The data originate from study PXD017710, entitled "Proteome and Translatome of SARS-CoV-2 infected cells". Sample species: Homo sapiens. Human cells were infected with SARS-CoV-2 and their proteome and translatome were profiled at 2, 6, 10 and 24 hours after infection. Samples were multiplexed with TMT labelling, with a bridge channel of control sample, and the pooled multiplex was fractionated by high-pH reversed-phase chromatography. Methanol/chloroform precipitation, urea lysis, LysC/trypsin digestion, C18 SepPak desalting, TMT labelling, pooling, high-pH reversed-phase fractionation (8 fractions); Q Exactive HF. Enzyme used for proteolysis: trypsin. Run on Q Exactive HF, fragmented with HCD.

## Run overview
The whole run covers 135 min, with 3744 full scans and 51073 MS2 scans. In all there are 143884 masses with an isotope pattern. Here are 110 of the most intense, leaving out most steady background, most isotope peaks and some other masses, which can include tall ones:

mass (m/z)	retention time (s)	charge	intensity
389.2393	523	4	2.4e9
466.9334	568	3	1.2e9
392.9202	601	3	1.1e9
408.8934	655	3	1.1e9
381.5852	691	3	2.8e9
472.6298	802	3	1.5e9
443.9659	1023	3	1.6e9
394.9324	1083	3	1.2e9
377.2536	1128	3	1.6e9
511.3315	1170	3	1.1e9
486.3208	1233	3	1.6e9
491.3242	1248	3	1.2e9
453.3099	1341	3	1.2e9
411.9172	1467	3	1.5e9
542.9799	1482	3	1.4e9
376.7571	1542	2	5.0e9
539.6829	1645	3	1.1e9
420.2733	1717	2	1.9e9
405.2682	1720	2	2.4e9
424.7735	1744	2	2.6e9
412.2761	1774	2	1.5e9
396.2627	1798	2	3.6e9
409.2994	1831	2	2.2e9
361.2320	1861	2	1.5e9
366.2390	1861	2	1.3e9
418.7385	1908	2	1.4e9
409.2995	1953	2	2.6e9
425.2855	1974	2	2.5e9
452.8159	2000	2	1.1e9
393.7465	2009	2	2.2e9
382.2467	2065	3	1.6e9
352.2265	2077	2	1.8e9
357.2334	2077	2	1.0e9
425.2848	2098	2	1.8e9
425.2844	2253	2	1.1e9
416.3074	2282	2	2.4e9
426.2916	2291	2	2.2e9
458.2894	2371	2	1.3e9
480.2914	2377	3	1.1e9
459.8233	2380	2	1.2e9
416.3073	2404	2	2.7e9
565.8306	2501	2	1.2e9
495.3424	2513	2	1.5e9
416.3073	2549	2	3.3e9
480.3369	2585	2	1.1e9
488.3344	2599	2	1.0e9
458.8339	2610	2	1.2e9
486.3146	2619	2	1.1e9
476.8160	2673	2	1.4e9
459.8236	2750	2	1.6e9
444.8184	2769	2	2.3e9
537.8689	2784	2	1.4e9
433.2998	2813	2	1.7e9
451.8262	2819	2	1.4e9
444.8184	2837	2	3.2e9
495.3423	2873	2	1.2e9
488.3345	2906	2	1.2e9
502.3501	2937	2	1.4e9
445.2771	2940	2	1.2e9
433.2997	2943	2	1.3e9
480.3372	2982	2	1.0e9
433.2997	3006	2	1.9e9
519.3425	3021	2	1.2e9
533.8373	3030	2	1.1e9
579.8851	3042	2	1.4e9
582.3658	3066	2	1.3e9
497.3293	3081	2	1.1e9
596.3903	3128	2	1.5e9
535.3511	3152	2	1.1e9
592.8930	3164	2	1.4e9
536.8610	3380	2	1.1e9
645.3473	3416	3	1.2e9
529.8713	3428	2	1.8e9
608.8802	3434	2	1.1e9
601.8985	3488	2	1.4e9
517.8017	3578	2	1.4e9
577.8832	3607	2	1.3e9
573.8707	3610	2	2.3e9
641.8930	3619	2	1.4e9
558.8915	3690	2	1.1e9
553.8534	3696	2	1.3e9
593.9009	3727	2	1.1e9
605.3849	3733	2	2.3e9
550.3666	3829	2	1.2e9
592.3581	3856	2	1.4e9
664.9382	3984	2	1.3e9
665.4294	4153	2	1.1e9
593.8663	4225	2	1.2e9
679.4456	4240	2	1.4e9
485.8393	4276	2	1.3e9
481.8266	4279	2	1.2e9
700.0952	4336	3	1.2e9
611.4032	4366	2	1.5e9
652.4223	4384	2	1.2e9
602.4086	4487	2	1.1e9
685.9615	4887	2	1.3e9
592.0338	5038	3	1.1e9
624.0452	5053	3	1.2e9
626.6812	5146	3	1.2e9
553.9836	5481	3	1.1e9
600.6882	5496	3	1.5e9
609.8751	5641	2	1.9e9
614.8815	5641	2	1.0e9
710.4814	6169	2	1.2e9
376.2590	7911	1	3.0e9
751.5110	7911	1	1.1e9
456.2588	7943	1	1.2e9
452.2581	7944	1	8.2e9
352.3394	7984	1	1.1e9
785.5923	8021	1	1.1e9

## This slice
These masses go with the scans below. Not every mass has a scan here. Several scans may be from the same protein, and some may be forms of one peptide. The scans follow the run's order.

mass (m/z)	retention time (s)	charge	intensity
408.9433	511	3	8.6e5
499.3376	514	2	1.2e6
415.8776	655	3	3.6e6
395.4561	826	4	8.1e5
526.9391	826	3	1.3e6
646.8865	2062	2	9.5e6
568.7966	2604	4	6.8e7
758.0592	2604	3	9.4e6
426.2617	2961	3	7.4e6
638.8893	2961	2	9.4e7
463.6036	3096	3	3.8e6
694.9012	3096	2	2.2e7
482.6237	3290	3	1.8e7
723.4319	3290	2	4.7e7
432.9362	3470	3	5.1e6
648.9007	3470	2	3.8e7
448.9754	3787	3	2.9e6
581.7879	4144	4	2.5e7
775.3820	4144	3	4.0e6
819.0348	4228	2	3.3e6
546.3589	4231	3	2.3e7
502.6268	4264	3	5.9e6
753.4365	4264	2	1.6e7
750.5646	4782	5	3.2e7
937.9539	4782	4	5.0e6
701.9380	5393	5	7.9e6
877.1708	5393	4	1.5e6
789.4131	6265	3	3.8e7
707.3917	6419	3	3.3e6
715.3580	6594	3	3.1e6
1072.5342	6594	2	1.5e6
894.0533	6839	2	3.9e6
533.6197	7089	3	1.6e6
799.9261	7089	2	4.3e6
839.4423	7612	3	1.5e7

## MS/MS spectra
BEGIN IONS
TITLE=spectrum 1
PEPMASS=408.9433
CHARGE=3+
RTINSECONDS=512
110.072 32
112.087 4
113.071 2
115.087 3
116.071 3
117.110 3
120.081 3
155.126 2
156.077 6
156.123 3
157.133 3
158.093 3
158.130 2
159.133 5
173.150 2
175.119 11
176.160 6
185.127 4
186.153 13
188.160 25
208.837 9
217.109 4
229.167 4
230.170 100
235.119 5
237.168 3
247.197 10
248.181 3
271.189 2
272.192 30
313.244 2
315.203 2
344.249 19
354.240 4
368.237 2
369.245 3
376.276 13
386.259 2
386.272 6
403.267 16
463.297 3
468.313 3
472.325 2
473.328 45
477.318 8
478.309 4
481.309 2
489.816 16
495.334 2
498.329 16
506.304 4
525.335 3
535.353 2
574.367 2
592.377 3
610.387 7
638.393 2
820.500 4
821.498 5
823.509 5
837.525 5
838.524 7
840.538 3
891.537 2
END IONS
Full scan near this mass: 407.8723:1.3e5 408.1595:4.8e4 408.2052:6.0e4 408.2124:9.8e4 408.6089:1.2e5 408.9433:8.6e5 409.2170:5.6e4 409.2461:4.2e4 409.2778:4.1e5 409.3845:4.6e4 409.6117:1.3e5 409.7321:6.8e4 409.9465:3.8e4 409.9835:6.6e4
Candidate: not identified

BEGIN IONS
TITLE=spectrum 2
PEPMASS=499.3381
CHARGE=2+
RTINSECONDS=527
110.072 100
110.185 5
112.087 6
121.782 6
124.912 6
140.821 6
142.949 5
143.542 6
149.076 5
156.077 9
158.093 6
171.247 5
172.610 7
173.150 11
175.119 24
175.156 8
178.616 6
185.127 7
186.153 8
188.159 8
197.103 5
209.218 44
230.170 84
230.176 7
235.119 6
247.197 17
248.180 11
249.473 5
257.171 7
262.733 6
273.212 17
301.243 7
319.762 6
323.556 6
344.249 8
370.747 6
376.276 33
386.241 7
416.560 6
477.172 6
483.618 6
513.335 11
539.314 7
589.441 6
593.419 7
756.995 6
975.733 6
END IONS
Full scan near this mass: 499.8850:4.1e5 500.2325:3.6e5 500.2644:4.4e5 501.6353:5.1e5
Candidate: not identified

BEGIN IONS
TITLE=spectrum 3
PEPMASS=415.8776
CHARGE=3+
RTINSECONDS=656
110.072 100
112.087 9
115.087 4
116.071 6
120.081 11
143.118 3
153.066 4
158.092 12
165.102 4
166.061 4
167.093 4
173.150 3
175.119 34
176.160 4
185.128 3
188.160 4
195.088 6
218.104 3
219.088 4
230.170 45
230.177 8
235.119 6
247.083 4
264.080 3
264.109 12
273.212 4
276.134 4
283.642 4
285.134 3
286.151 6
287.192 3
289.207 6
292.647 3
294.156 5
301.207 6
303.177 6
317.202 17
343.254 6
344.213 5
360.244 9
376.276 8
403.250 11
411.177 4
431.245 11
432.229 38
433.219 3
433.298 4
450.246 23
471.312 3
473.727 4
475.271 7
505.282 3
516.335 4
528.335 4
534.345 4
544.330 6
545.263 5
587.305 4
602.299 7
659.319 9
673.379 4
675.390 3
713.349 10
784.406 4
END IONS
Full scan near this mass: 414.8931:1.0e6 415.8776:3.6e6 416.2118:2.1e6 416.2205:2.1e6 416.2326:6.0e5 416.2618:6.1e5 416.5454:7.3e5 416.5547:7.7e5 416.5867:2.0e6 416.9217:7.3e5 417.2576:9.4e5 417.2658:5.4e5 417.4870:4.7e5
Candidate: (+229.16)-SDTS(-18.01)GHFQR (prob. 0.85); another sequence or form (prob. 0.15)
From: Annexin A11 (ANXA11, P50995)
Annotation: immonium H 110.07 | whole tag 230.17 | b2 432.23 | y1 175.12 | y3 450.25 | b1 317.20 | int(S(-18.01)GH) 264.11 | y1-NH3 158.09 | immonium F 120.08 | y6 713.35 | b5 659.32 | immonium R-NH3 112.09 | b4 602.30 | y2-NH3 286.15 | a1 289.21 | y2 303.18 | int(GH) 195.09 | y4^2 294.16 | int(FQ) 276.13 | int(GH-CO) 167.09 | y4 587.31 | int(S(-18.01)GHF) 411.18 | a3 505.28 | y3-NH3 433.22 | int(HF) 285.13

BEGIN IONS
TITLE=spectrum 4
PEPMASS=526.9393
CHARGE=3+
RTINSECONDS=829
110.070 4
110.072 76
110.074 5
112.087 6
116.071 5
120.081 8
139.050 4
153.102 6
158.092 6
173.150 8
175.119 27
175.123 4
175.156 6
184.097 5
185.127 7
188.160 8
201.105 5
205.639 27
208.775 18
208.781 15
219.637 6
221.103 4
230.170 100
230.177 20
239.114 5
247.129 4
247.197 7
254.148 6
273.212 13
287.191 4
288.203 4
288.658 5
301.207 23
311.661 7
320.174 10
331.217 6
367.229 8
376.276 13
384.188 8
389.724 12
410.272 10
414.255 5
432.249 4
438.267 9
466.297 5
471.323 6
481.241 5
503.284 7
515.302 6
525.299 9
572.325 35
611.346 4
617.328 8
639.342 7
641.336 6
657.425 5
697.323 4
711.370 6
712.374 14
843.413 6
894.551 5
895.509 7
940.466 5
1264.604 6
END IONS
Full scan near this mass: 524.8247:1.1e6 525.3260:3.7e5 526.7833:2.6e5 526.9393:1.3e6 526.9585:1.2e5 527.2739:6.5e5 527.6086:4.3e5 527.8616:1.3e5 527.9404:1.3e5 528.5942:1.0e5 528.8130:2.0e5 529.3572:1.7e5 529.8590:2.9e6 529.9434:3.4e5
Candidate: (+229.16)-AHSNPMADHTLR (prob. 0.99)
From: tRNA (guanine-N(7)-)-methyltransferase (METTL1, Q9UBP6)
Annotation: whole tag 230.17 | immonium H 110.07 | y1 175.12 | b1 301.21 | y6 712.37 | a1 273.21 | b4^2 320.17 | a2 410.27 | b3 525.30 | b2 438.27 | b4-NH3^2 311.66 | b4 639.34 | y1-NH3 158.09 | b2^2 219.64 | y5 641.34 | y7 843.41 | immonium R-NH3 112.09 | b3-H2O^2 254.15 | y8 940.47 | y2 288.20 | a4 611.35

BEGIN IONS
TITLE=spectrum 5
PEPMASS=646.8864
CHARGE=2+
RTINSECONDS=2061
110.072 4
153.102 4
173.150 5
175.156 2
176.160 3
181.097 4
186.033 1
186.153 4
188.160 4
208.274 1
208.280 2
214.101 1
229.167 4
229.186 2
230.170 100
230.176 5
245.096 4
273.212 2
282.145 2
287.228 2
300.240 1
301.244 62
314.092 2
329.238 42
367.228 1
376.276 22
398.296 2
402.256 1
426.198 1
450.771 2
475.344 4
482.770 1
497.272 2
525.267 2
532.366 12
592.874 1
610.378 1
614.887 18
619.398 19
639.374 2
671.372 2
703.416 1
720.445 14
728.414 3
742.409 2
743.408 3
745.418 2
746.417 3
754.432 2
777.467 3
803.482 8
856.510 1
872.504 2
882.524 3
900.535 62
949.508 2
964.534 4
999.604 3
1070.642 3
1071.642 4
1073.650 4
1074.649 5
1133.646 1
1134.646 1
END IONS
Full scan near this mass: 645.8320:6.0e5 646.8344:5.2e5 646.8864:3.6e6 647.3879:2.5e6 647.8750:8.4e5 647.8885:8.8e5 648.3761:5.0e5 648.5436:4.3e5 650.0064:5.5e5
Candidate: (+229.16)-VPM(+15.99)TSGVK(+229.16) (prob. 0.99)
From: Sarcoplasmic/endoplasmic reticulum calcium ATPase 2 (ATP2A2, P16615)
Annotation: whole tag 230.17 | y7-CH4SO 900.54 | a1 301.24 | b1 329.24 | y1 376.28 | y4 619.40 | parent-CH4SO^2 614.89 | y5 720.45 | y3 532.37 | y6-CH4SO 803.48 | y7 964.53 | y2 475.34 | a2 398.30 | y7-CH4SO^2 450.77 | b6-CH4SO 754.43 | b4-CH4SO 610.38 | y5-NH3 703.42 | y7^2 482.77

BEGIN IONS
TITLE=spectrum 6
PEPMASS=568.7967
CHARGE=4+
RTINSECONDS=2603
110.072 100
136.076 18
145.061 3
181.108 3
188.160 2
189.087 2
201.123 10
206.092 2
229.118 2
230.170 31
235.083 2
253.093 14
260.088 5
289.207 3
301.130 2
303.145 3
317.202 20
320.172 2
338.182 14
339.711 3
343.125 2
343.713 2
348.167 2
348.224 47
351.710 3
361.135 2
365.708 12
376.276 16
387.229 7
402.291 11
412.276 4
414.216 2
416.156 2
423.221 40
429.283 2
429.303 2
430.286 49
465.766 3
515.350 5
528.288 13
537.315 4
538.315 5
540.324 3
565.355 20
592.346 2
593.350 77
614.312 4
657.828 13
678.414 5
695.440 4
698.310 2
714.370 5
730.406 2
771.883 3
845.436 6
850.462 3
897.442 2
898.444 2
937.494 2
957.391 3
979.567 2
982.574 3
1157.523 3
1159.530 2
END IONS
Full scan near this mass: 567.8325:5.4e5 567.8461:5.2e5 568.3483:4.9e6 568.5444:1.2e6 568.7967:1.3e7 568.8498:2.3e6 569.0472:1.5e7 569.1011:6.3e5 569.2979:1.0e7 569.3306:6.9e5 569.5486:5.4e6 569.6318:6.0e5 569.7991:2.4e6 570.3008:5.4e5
Candidate: (+229.16)-SLYHDISGDTSGDYRK(+229.16) (prob. 0.99)
From: Annexin A11 (ANXA11, P50995)
Annotation: immonium H 110.07 | b3 593.35 | b2 430.29 | y3^2 348.22 | b5^2 423.22 | whole tag 230.17 | b1 317.20 | a3 565.36 | immonium Y 136.08 | y1 376.28 | int(HD) 253.09 | y7^2 528.29 | y10^2 657.83 | b4^2 365.71 | a2 402.29 | int(IS) 201.12 | b5 845.44 | y11^2 714.37 | y3-NH3 678.41 | int(SGD) 260.09 | y2-NH3 515.35 | y9^2 614.31 | y3 695.44 | b2-H2O 412.28 | int(SG) 145.06 | y5-NH3 850.46 | a1 289.21 | y3-NH3^2 339.71 | y12^2 771.88 | int(YR) 320.17 | y6-NH3 937.49 | int(SGDT) 361.14 | b4 730.41 | int(YHD) 416.16 | int(YH) 301.13 | b5-H2O^2 414.22 | int(DI) 229.12 | int(TS) 189.09

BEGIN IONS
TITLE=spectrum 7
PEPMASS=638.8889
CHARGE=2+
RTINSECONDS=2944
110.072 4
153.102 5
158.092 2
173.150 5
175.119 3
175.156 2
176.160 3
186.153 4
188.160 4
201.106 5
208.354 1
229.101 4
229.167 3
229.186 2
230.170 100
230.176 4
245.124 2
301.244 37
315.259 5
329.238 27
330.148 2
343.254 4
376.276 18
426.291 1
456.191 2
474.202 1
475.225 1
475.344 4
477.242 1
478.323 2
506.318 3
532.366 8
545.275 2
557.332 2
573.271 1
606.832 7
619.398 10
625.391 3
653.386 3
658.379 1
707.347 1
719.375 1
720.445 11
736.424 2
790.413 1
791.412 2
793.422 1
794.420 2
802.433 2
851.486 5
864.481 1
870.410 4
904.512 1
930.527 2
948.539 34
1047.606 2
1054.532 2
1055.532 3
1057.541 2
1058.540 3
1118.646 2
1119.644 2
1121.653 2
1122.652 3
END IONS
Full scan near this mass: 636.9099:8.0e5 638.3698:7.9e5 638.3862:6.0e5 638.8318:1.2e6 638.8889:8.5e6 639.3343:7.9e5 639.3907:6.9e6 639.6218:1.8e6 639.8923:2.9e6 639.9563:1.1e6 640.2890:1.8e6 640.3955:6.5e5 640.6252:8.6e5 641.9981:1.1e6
Against scan 5, the neutral mass is about 15.99 Da lighter. The peaks in common include that scan's b1, y1, y2, y3, y4 and y5. Moved by the same mass: that scan's y7 to 948.54.
Candidate: (+229.16)-VPMTSGVK(+229.16) (prob. 0.99)
From: Sarcoplasmic/endoplasmic reticulum calcium ATPase 2 (ATP2A2, P16615)
Annotation: whole tag 230.17 | a1 301.24 | y7 948.54 | b1 329.24 | y1 376.28 | y5 720.45 | y4 619.40 | y3 532.37 | y6 851.49 | int(PM-CO) 201.11 | int(PM) 229.10 | y2 475.34 | y7-H2O 930.53 | int(PMT) 330.15 | b3 557.33 | b6 802.43 | int(PMTSG) 474.20 | b2 426.29 | int(PMTSGV) 573.27 | b4 658.38

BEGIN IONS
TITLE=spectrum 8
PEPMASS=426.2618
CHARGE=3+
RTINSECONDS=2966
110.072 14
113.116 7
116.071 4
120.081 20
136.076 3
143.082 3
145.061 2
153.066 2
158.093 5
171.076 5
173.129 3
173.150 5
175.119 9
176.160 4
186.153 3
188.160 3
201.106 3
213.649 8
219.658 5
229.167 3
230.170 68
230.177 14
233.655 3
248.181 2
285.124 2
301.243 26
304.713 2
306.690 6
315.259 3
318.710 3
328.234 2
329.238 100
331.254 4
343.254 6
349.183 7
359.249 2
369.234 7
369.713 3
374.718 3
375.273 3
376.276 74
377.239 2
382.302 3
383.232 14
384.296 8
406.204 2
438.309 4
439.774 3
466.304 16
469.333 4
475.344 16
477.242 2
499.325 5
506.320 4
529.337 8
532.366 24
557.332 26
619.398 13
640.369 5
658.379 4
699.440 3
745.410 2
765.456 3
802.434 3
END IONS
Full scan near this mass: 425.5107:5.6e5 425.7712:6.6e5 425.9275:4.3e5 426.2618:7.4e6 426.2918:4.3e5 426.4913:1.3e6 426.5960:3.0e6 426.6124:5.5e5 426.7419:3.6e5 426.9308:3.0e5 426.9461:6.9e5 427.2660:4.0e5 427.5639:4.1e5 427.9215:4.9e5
Same neutral mass as scan 7, at another charge and at about the same time. Shared peaks include that scan's b1, b3, b4, b6, y1, y2, y3 and y4.
Candidate: (+229.16)-VPMTSGVK(+229.16) (prob. 0.99)
From: Sarcoplasmic/endoplasmic reticulum calcium ATPase 2 (ATP2A2, P16615)
Annotation: b1 329.24 | y1 376.28 | whole tag 230.17 | a1 301.24 | b3 557.33 | y3 532.37 | y2 475.34 | y4 619.40 | a3 529.34 | b4-H2O 640.37 | b4 658.38 | b6 802.43 | int(SG) 145.06 | y1-NH3 359.25 | b5 745.41

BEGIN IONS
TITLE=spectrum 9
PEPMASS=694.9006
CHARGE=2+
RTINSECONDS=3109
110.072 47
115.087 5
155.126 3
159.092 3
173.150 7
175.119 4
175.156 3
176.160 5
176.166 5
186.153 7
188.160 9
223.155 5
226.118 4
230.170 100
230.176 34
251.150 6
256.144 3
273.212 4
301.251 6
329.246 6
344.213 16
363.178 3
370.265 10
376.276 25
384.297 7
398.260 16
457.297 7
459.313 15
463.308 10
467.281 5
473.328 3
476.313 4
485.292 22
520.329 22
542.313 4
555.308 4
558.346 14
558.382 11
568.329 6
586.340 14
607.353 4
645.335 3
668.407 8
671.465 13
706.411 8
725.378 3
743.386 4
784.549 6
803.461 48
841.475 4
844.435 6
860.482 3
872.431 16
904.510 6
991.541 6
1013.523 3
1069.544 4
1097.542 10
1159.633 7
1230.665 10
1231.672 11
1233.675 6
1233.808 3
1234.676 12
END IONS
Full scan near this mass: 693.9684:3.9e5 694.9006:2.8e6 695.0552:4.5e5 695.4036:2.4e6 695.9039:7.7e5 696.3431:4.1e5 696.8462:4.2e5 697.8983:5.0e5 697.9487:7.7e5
Candidate: (+229.16)-PASTPWGSK(+229.16) (prob. 0.99)
From: Actin-related protein 2/3 complex subunit 1A (ARPC1A, Q92747)
Annotation: whole tag 230.17 | y5 803.46 | y1 376.28 | b3 485.29 | y3 520.33 | b2 398.26 | b4 586.34 | a4 558.35 | a2 370.27 | y2 463.31 | y4 706.41 | a3 457.30 | y6 904.51 | y7 991.54 | b4-H2O 568.33 | b3-H2O 467.28 | b8 1013.52 | immonium W 159.09

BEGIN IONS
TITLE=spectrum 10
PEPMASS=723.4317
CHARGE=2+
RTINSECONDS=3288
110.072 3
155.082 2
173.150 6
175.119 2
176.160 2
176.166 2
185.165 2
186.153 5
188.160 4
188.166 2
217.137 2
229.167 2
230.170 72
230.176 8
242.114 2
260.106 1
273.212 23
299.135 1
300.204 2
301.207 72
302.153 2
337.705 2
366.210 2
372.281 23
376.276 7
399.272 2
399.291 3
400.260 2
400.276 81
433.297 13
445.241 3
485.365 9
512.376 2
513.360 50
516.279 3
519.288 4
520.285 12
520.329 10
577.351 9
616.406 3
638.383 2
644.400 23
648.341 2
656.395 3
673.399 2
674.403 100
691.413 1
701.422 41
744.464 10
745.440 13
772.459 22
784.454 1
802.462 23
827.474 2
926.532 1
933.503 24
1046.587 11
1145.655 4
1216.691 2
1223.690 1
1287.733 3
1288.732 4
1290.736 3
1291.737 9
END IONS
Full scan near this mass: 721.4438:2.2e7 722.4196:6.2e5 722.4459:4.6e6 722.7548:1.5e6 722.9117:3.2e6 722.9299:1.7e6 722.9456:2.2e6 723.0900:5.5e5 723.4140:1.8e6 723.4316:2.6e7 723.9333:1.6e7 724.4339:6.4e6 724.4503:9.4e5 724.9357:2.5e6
Candidate: (+229.16)-AVIMGAPGSGK(+229.16) (prob. 0.99)
From: GTP:AMP phosphotransferase AK3, mitochondrial (AK3, Q9UIJ7)
Annotation: y5 674.40 | b2 400.28 | b1 301.21 | whole tag 230.17 | b3 513.36 | b5 701.42 | y8 933.50 | a2 372.28 | b4 644.40 | y7 802.46 | a1 273.21 | b6 772.46 | y2 433.30 | y6 745.44 | y9 1046.59 | a6 744.46 | y3 520.33 | y4 577.35 | a3 485.37 | y1 376.28 | y10 1145.66 | y5-H2O 656.40 | a4 616.41 | int(IMG) 302.15 | int(PGS) 242.11 | int(PG) 155.08 | y5^2 337.71 | y7-H2O 784.45 | b8 926.53 | int(MGA) 260.11 | int(PGSG) 299.14

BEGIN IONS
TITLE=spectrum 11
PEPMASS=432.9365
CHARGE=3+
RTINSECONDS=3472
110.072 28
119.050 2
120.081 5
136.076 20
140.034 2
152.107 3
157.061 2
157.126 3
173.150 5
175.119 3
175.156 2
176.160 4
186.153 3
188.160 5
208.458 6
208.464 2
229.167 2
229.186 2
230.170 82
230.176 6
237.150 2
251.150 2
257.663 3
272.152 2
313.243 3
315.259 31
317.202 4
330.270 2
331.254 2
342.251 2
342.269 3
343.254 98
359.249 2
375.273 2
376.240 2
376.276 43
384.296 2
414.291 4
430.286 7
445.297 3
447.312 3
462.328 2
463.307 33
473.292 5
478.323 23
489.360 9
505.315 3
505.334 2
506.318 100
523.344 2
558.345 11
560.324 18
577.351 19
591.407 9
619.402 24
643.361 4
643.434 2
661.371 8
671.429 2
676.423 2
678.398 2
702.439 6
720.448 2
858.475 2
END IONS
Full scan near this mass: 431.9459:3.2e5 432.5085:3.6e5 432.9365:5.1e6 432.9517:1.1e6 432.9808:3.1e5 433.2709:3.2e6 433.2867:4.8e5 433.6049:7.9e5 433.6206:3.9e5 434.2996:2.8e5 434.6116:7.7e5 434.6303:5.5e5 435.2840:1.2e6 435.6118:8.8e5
Candidate: (+229.16)-LYLTNSK(+229.16) (prob. 0.99)
From: AP-3 complex subunit beta-1 (AP3B1, O00203) (or a close relative)
Annotation: b2 506.32 | b1 343.25 | whole tag 230.17 | y1 376.28 | y2 463.31 | a1 315.26 | b3 619.40 | a2 478.32 | immonium Y 136.08 | y3 577.35 | y3-NH3 560.32 | a3 591.41 | y4-NH3 661.37 | b4-H2O 702.44 | y2-H2O 445.30 | y4 678.40 | y1-NH3 359.25 | b4 720.45

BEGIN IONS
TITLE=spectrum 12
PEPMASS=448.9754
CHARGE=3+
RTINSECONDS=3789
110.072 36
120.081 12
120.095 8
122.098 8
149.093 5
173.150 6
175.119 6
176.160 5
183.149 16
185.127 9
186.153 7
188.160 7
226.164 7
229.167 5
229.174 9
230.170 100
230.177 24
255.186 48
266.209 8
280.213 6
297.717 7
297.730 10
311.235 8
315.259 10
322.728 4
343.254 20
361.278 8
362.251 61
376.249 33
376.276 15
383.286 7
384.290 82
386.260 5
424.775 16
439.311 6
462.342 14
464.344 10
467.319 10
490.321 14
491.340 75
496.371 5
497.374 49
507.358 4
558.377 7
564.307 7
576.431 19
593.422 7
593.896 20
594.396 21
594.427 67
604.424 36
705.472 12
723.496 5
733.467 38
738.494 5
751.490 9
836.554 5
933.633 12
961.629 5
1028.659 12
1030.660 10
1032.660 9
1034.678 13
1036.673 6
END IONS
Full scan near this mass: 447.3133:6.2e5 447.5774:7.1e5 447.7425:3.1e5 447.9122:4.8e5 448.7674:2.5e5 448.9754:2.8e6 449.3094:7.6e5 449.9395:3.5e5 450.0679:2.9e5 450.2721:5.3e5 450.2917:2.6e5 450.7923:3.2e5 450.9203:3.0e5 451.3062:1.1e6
Candidate: no reliable match

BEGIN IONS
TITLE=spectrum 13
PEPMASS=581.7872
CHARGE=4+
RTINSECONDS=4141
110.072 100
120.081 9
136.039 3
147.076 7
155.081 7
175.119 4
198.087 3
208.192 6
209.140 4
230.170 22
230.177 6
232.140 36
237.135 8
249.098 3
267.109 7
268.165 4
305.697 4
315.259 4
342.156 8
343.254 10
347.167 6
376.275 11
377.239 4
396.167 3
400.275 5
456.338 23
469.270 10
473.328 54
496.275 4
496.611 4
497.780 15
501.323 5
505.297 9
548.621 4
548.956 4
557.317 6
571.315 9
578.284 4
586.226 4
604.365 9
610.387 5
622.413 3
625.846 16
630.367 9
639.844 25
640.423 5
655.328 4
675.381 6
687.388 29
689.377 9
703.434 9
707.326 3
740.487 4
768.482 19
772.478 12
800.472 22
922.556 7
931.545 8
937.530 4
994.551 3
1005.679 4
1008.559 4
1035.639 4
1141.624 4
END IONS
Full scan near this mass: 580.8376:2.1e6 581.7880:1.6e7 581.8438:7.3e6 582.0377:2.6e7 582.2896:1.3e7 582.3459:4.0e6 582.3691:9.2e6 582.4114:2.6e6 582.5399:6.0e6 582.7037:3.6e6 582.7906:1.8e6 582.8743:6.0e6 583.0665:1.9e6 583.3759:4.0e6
Candidate: (+229.16)-GLTEGLHGFHVHEFGDNTAG (prob. 0.99)
From: Superoxide dismutase [Cu-Zn] (SOD1, P00441)
Annotation: immonium H 110.07 | a3 473.33 | b5 687.39 | b10^2 639.84 | b6 800.47 | whole tag 230.17 | b8^2 497.78 | a6 772.48 | b7^2 469.27 | b4 630.37 | immonium F 120.08 | b11^2 689.38 | b9^2 571.32 | int(HV) 237.14 | int(HGF) 342.16 | y2 147.08 | int(HE) 267.11 | b3 501.32 | b2 400.28 | b9 1141.62 | b13^3+i 548.96 | int(HV-CO) 209.14 | b7 937.53 | b13^3 548.62 | int(HE-H2O) 249.10 | b8 994.55

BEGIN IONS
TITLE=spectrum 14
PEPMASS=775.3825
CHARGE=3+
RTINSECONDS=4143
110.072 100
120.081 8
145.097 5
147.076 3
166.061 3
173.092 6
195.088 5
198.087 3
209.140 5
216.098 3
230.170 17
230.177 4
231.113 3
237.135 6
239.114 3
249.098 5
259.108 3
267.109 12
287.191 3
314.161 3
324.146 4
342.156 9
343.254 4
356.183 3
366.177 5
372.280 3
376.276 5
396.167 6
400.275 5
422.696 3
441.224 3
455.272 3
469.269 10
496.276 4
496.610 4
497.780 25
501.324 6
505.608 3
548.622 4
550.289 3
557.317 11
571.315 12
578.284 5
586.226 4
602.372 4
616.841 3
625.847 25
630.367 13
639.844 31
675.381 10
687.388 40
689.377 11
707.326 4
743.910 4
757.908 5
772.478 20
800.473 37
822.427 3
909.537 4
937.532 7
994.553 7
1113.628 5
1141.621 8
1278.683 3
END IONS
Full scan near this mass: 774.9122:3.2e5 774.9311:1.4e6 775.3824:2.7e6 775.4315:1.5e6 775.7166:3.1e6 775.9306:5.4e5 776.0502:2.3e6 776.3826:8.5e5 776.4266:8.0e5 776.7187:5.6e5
Same neutral mass as scan 13, at another charge and at about the same time. Recurring here: that scan's b7^2, b8, b8^2, b9, b9^2, b10^2, b11^2 and y2.
Candidate: (+229.16)-GLTEGLHGFHVHEFGDNTAG (prob. 0.99)
From: Superoxide dismutase [Cu-Zn] (SOD1, P00441)
Annotation: immonium H 110.07 | b5 687.39 | b6 800.47 | b10^2 639.84 | b8^2 497.78 | a6 772.48 | whole tag 230.17 | b4 630.37 | int(HE) 267.11 | b9^2 571.32 | b11^2 689.38 | b7^2 469.27 | int(HGF) 342.16 | b9 1141.62 | immonium F 120.08 | b8 994.55 | b7 937.53 | int(HV) 237.14 | b3 501.32 | int(TA) 173.09 | int(TA-CO) 145.10 | a9 1113.63 | b12^2 757.91 | int(HG) 195.09 | int(HV-CO) 209.14 | b2 400.28 | int(VHE) 366.18 | int(HE-H2O) 249.10 | a4 602.37 | a7 909.54 | y2 147.08 | int(HE-CO) 239.11 | int(NT-H2O) 198.09 | int(GFHV) 441.22 | b13^2 822.43 | b10 1278.68 | a2 372.28 | int(NT) 216.10 | b1 287.19

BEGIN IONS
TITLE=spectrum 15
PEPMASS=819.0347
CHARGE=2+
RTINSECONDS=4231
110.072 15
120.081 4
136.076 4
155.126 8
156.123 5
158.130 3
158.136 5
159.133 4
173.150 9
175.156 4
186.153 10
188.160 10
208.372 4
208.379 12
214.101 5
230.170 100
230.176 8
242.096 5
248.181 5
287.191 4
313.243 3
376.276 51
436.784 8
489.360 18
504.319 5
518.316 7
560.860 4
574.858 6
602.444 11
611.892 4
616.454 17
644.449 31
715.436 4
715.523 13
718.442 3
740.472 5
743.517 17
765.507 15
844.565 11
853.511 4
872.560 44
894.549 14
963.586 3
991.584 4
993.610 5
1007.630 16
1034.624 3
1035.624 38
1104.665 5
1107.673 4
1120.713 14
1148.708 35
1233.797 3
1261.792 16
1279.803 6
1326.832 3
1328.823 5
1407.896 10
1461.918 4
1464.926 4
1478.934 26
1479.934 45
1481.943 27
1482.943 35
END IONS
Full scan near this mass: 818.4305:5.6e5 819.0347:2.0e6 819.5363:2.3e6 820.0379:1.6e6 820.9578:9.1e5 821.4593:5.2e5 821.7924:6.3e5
Candidate: (+229.16)-GK(+229.16)VEYLLK(+229.16) (prob. 0.99)
From: Chromobox protein homolog 1 (CBX1, P83916)
Annotation: whole tag 230.17 | y1 376.28 | b4 872.56 | b5 1035.62 | b6 1148.71 | b2 644.45 | y2 489.36 | a2 616.45 | b3 743.52 | a5 1007.63 | b7 1261.79 | y4 765.51 | a6 1120.71 | y5 894.55 | a3 715.52 | y3 602.44 | a4 844.57 | b4^2 436.78 | b5^2 518.32 | b6^2 574.86 | y6 993.61 | immonium Y 136.08 | b1 287.19 | a7 1233.80

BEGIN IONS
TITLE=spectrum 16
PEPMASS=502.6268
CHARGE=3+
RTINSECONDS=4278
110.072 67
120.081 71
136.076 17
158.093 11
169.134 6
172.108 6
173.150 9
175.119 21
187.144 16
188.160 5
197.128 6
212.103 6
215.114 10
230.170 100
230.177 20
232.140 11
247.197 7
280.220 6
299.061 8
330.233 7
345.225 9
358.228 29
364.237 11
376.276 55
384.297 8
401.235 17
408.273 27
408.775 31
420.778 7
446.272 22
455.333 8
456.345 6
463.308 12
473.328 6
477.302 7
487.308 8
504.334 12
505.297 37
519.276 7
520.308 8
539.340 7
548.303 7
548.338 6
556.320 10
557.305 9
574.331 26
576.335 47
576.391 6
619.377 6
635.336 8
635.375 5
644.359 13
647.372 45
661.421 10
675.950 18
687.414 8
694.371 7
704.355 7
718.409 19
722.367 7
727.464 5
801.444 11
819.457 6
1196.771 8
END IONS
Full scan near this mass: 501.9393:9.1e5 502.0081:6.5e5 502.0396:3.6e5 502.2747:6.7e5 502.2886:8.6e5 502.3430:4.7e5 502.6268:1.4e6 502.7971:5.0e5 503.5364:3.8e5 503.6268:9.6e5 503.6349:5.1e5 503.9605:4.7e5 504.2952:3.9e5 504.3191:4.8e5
Candidate: (+229.16)-QFAAATIQTIGR (prob. 0.99)
From: AP-3 complex subunit beta-1 (AP3B1, O00203)
Annotation: whole tag 230.17 | immonium F 120.08 | b3 576.34 | b4 647.37 | b2 505.30 | b1 358.23 | y5 574.33 | y4 446.27 | y1 175.12 | b5 718.41 | y2 232.14 | y1-NH3 158.09 | b6-H2O 801.44 | y5-H2O 556.32 | y2-NH3 215.11 | y3 345.23 | y5-NH3 557.31 | y6 687.41 | a2 477.30 | a1 330.23 | a4 619.38 | a3 548.34 | b6 819.46

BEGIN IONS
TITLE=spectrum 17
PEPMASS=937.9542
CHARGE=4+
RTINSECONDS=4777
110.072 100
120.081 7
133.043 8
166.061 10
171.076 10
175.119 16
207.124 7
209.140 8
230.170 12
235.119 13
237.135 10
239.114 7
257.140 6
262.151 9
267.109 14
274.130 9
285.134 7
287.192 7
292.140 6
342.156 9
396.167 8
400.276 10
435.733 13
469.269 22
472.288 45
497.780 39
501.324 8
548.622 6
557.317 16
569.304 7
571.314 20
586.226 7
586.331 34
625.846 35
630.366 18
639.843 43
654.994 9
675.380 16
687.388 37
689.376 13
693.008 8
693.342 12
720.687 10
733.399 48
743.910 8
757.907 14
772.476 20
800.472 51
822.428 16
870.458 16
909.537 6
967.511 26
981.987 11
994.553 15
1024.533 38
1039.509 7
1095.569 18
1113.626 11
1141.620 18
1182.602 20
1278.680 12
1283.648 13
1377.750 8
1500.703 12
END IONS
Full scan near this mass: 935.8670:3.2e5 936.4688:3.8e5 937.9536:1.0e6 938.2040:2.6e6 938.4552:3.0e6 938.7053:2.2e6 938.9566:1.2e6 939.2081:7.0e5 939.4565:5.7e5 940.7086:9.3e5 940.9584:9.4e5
Against scan 14, this peptide measures about 1424.66 Da heavier. The peaks in common include scan 14's b8^2, b9, b9^2, b10, b10^2, b11^2, b12^2 and b13^2.
Candidate: (+229.16)-GLTEGLHGFHVHEFGDNTAGC(+57.02)TSAGPHFNPLSR (prob. 0.99)
From: Superoxide dismutase [Cu-Zn] (SOD1, P00441)
Annotation: immonium H 110.07 | b6 800.47 | y6 733.40 | y4 472.29 | b10^2 639.84 | b8^2 497.78 | y9 1024.53 | b5 687.39 | y5 586.33 | y8 967.51 | b7^2 469.27 | b9^2 571.31 | a6 772.48 | y11 1182.60 | b4 630.37 | b9 1141.62 | y10 1095.57 | b13^2 822.43 | y1 175.12 | y7 870.46 | b8 994.55 | b12^2 757.91 | int(HE) 267.11 | y12 1283.65 | y7^2 435.73 | int(PH) 235.12 | b11^2 689.38 | whole tag 230.17 | b17^3+i 693.34 | y14 1500.70 | b10 1278.68 | a9 1113.63 | b16^2 981.99 | int(HV) 237.14 | b2 400.28 | b16^3 654.99 | y2 262.15 | int(HGF) 342.16 | immonium C(cam) 133.04 | b3 501.32 | int(HV-CO) 209.14 | b17^3 693.01 | b11 1377.75 | int(PH-CO) 207.12 | int(FH) 285.13 | int(HE-CO) 239.11 | immonium F 120.08 | y5-NH3 569.30 | b1 287.19 | int(GPH) 292.14 | int(FH-CO) 257.14 | b13^3 548.62

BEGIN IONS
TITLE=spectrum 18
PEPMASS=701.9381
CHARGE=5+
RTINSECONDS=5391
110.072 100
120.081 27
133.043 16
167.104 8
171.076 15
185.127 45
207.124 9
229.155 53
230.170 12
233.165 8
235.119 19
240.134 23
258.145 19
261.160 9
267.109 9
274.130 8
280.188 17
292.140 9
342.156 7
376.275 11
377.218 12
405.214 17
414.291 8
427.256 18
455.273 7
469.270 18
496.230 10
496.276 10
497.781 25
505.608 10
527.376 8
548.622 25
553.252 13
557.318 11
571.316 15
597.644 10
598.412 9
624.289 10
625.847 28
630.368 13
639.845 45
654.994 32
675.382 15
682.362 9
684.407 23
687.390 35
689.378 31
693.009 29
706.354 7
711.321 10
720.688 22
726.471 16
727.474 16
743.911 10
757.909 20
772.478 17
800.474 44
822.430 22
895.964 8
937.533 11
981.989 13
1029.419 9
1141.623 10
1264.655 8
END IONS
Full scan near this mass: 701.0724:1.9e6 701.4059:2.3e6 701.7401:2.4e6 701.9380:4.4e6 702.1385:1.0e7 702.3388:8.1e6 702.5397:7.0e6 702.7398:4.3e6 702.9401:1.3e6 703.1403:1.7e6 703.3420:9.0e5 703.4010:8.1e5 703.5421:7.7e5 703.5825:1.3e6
Against scan 17, this peptide measures about 243.13 Da lighter. Shared peaks include scan 17's b10^2, b11^2, b12^2, b13^2, b13^3, b16^2, b16^3 and b17^3. Shifted by that mass: scan 17's y4 to 229.16 (y2 here).
Candidate: (+229.16)-GLTEGLHGFHVHEFGDNTAGC(+57.02)TSAGPHFNPL (prob. 0.90)
From: Superoxide dismutase [Cu-Zn] (SOD1, P00441)
Annotation: immonium H 110.07 | y2 229.16 | b10^2 639.85 | b6 800.47 | b5 687.39 | b16^3 654.99 | b11^2 689.38 | b17^3 693.01 | immonium F 120.08 | b13^3 548.62 | b8^2 497.78 | b13^2 822.43 | b12^2 757.91 | int(PH) 235.12 | b7^2 469.27 | a6 772.48 | immonium C(cam) 133.04 | b9^2 571.32 | b4 630.37 | b16^2 981.99 | whole tag 230.17 | b7 937.53 | int(PHFN) 496.23 | b9 1141.62 | b14^3 597.64 | b12^3 505.61 | int(GPH) 292.14 | int(HE) 267.11 | int(PH-CO) 207.12 | b14^2 895.96 | int(HGF) 342.16

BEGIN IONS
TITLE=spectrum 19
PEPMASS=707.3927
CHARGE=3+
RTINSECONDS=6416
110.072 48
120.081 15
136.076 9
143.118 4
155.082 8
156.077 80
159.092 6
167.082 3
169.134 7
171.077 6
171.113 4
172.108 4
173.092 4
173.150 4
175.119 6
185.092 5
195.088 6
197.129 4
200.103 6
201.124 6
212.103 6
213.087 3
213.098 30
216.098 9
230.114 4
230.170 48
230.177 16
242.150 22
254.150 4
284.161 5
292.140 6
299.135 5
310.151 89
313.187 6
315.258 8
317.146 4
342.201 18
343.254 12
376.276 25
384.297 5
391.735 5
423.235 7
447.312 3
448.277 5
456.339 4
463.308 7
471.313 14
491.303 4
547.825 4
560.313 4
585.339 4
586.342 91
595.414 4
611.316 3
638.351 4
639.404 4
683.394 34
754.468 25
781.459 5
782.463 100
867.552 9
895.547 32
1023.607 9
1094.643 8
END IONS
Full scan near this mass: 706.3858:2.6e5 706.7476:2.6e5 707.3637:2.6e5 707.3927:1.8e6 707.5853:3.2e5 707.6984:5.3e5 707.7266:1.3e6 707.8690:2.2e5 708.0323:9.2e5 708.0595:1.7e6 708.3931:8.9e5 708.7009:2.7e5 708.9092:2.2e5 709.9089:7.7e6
Candidate: (+229.16)-IQDPVLQAVTSQTSLPGH (prob. 0.99)
From: tRNA (guanine-N(7)-)-methyltransferase (METTL1, Q9UBP6)
Annotation: b5 782.46 | b3 586.34 | y3 310.15 | y1 156.08 | immonium H 110.07 | whole tag 230.17 | b4 683.39 | b6 895.55 | y2 213.10 | a5 754.47 | int(LQ) 242.15 | b2 471.31 | b1 343.25 | b7 1023.61 | int(SQ) 216.10 | a6 867.55 | b8 1094.64 | int(PG) 155.08 | a1 315.26 | y4 423.24 | int(PV-CO) 169.13 | int(QA) 200.10 | int(VT) 201.12 | y3-H2O 292.14 | int(LQA) 313.19 | y2-H2O 195.09 | int(QT-H2O) 212.10 | int(DP-CO) 185.09 | int(TSQ-H2O) 299.14 | int(AV-CO) 143.12 | int(QA-CO) 172.11 | int(AV) 171.11 | int(TSQ) 317.15 | int(QT) 230.11 | int(PV) 197.13 | int(DP) 213.09 | y6 611.32

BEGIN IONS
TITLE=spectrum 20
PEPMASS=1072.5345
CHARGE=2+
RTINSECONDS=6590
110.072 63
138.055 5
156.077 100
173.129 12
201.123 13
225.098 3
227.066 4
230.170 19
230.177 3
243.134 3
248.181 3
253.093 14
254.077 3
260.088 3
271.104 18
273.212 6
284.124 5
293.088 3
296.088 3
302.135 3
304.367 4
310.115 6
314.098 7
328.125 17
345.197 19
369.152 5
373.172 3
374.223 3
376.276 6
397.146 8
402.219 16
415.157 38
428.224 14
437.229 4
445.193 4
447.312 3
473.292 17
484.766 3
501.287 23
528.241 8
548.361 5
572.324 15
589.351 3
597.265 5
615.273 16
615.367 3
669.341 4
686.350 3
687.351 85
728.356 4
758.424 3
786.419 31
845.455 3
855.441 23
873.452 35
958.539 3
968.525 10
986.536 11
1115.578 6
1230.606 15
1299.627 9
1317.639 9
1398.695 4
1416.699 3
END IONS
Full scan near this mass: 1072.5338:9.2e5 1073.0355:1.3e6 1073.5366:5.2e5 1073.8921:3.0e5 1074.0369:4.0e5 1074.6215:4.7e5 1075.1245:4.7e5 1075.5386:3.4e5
Candidate: (+229.16)-DGVADVSIEDSVISLSGDH (prob. 0.99)
From: Superoxide dismutase [Cu-Zn] (SOD1, P00441)
Annotation: y1 156.08 | b5 687.35 | immonium H 110.07 | y4 415.16 | b7 873.45 | b6 786.42 | b7-H2O 855.44 | b3 501.29 | whole tag 230.17 | b1 345.20 | y2 271.10 | y3 328.13 | a3 473.29 | y6 615.27 | b2 402.22 | b4 572.32 | b10 1230.61 | y2-H2O 253.09 | int(SI) 201.12 | int(SI-CO) 173.13 | b8 986.54 | b8-H2O 968.53 | b11 1317.64 | b11-H2O 1299.63 | y4-H2O 397.15 | y5 528.24 | y3-H2O 310.12 | b9 1115.58 | y6-H2O 597.27 | int(DVS-H2O) 284.12 | b5-H2O 669.34 | y7 728.36 | int(SIED) 445.19 | b12-H2O 1398.70 | a8 958.54 | a2 374.22 | int(IE) 243.13 | int(SGD) 260.09 | a6 758.42 | b12 1416.70 | int(ADVS) 373.17 | int(DVS) 302.14 | a7 845.46

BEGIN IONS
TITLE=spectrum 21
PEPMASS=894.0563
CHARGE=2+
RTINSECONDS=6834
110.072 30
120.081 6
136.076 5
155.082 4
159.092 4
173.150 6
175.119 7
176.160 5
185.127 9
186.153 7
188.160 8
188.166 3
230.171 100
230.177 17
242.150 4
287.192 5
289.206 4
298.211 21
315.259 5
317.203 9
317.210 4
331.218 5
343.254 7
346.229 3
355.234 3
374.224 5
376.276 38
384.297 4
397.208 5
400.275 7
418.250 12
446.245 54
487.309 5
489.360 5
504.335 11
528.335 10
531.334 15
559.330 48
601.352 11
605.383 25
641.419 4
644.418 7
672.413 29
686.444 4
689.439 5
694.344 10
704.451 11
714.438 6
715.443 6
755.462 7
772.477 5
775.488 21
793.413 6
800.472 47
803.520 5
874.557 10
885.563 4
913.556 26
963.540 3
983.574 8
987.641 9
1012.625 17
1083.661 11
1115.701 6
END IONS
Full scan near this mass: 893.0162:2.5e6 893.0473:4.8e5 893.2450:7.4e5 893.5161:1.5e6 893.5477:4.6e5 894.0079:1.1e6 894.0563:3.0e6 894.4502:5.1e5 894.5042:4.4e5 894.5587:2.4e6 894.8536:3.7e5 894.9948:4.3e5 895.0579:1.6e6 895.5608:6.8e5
Candidate: (+229.16)-SELIQLVAVTQK(+229.16) (prob. 0.99)
From: Exocyst complex component 7 (EXOC7, Q9UPT5)
Annotation: whole tag 230.17 | b2 446.25 | b3 559.33 | b5 800.47 | y1 376.28 | b4 672.41 | b6 913.56 | y3 605.38 | y5 775.49 | b7 1012.63 | a3 531.33 | a2 418.25 | y4 704.45 | y2 504.34 | b8 1083.66 | y6 874.56 | b1 317.20 | y7 987.64 | a4 644.42 | y8 1115.70 | a5 772.48 | y2-NH3 487.31 | int(IQ) 242.15 | a1 289.21 | y4-H2O 686.44 | a6 885.56 | int(LIQ) 355.23
Further peaks fit a co-eluting peptide: (+229.16)-LGQLNIDISNIK(+229.16) (2+, m/z 893.55): b2 400.28 | y2 489.36 | b3 528.34 | b4 641.42 | b5 755.46 | y5 803.52 | b7 983.57

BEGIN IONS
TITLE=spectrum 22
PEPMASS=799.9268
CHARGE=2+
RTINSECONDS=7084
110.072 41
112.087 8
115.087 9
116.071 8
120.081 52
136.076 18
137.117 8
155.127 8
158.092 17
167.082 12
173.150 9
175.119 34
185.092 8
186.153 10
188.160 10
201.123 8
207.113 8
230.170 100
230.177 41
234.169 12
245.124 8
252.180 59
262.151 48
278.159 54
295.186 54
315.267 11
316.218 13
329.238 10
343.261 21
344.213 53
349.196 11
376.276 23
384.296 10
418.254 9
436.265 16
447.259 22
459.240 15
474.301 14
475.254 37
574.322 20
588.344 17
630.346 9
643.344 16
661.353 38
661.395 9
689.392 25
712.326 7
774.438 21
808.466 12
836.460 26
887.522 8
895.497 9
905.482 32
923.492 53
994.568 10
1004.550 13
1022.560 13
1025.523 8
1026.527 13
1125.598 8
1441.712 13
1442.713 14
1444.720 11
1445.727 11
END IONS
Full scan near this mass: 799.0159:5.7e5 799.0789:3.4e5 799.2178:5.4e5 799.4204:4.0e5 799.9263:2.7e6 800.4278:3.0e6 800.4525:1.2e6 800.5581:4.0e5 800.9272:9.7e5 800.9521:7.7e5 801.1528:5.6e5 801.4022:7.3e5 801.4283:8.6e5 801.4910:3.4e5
Candidate: (+229.16)-NMVSILSSFESR (prob. 0.99)
From: Exocyst complex component 7 (EXOC7, Q9UPT5)
Annotation: whole tag 230.17 | b1 344.21 | immonium F 120.08 | y2 262.15 | b4 661.35 | b2 475.25 | y1 175.12 | a2 447.26 | b5 774.44 | b3 574.32 | y1-NH3 158.09 | b4-H2O 643.34 | a1 316.22 | immonium R-NH3 112.09 | y9 1025.52 | b6 887.52 | y2-NH3 245.12 | y6 712.33

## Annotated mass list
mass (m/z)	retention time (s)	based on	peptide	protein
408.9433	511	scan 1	no label	-
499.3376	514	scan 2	no label	-
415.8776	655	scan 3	(+229.16)-SDTS(-18.01)GHFQR	ANXA11
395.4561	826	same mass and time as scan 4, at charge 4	(+229.16)-AHSNPMADHTLR	METTL1
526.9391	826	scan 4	(+229.16)-AHSNPMADHTLR	METTL1
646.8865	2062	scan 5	(+229.16)-VPM(+15.99)TSGVK(+229.16)	ATP2A2
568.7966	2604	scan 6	(+229.16)-SLYHDISGDTSGDYRK(+229.16)	ANXA11
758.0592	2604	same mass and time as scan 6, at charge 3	(+229.16)-SLYHDISGDTSGDYRK(+229.16)	ANXA11
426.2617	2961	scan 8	(+229.16)-VPMTSGVK(+229.16)	ATP2A2
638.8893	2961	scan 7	(+229.16)-VPMTSGVK(+229.16)	ATP2A2
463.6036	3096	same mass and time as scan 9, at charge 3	(+229.16)-PASTPWGSK(+229.16)	ARPC1A
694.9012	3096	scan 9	(+229.16)-PASTPWGSK(+229.16)	ARPC1A
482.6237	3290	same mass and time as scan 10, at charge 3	(+229.16)-AVIMGAPGSGK(+229.16)	AK3
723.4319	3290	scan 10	(+229.16)-AVIMGAPGSGK(+229.16)	AK3
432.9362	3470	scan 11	(+229.16)-LYLTNSK(+229.16)	AP3B1 (or a close relative)
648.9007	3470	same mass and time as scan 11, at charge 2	(+229.16)-LYLTNSK(+229.16)	AP3B1 (or a close relative)
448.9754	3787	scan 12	no label	-
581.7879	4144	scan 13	(+229.16)-GLTEGLHGFHVHEFGDNTAG	SOD1
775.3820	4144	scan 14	(+229.16)-GLTEGLHGFHVHEFGDNTAG	SOD1
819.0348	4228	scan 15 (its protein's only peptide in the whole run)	(+229.16)-GK(+229.16)VEYLLK(+229.16)	CBX1 (rests on one peptide)
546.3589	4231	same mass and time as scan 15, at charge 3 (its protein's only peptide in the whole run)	(+229.16)-GK(+229.16)VEYLLK(+229.16)	CBX1 (rests on one peptide)
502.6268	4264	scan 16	(+229.16)-QFAAATIQTIGR	AP3B1
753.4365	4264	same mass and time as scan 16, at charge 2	(+229.16)-QFAAATIQTIGR	AP3B1
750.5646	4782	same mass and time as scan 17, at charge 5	(+229.16)-GLTEGLHGFHVHEFGDNTAGC(+57.02)TSAGPHFNPLSR	SOD1
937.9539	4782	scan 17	(+229.16)-GLTEGLHGFHVHEFGDNTAGC(+57.02)TSAGPHFNPLSR	SOD1
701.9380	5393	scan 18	(+229.16)-GLTEGLHGFHVHEFGDNTAGC(+57.02)TSAGPHFNPL	SOD1
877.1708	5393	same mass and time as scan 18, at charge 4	(+229.16)-GLTEGLHGFHVHEFGDNTAGC(+57.02)TSAGPHFNPL	SOD1
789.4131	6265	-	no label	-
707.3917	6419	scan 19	(+229.16)-IQDPVLQAVTSQTSLPGH	METTL1
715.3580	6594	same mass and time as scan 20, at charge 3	(+229.16)-DGVADVSIEDSVISLSGDH	SOD1
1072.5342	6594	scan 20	(+229.16)-DGVADVSIEDSVISLSGDH	SOD1
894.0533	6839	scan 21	(+229.16)-SELIQLVAVTQK(+229.16)	EXOC7
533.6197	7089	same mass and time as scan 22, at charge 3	(+229.16)-NMVSILSSFESR	EXOC7
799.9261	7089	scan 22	(+229.16)-NMVSILSSFESR	EXOC7
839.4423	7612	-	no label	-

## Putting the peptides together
- Scans 3 and 6: 2 peptides of Annexin A11 (ANXA11, P50995). These scans cover residues 328-336 and 480-495 of its 505 residues.
- Scans 4 and 19: 2 peptides of tRNA (guanine-N(7)-)-methyltransferase (METTL1, Q9UBP6). These scans cover residues 25-36 and 259-276 of its 276 residues.
- Scans 11 and 16: 2 peptides of AP-3 complex subunit beta-1 (AP3B1, O00203). These scans cover residues 419-430 and 543-549 of its 1094 residues. 1 of the peptides could also come from a close relative.
- Scans 13, 14, 17, 18 and 20: 4 peptides of Superoxide dismutase [Cu-Zn] (SOD1, P00441). These scans cover residues 38-70 and 93-111 of its 154 residues.
- Scans 21 and 22: 2 peptides of Exocyst complex component 7 (EXOC7, Q9UPT5). These scans cover residues 41-52 and 591-602 of its 735 residues.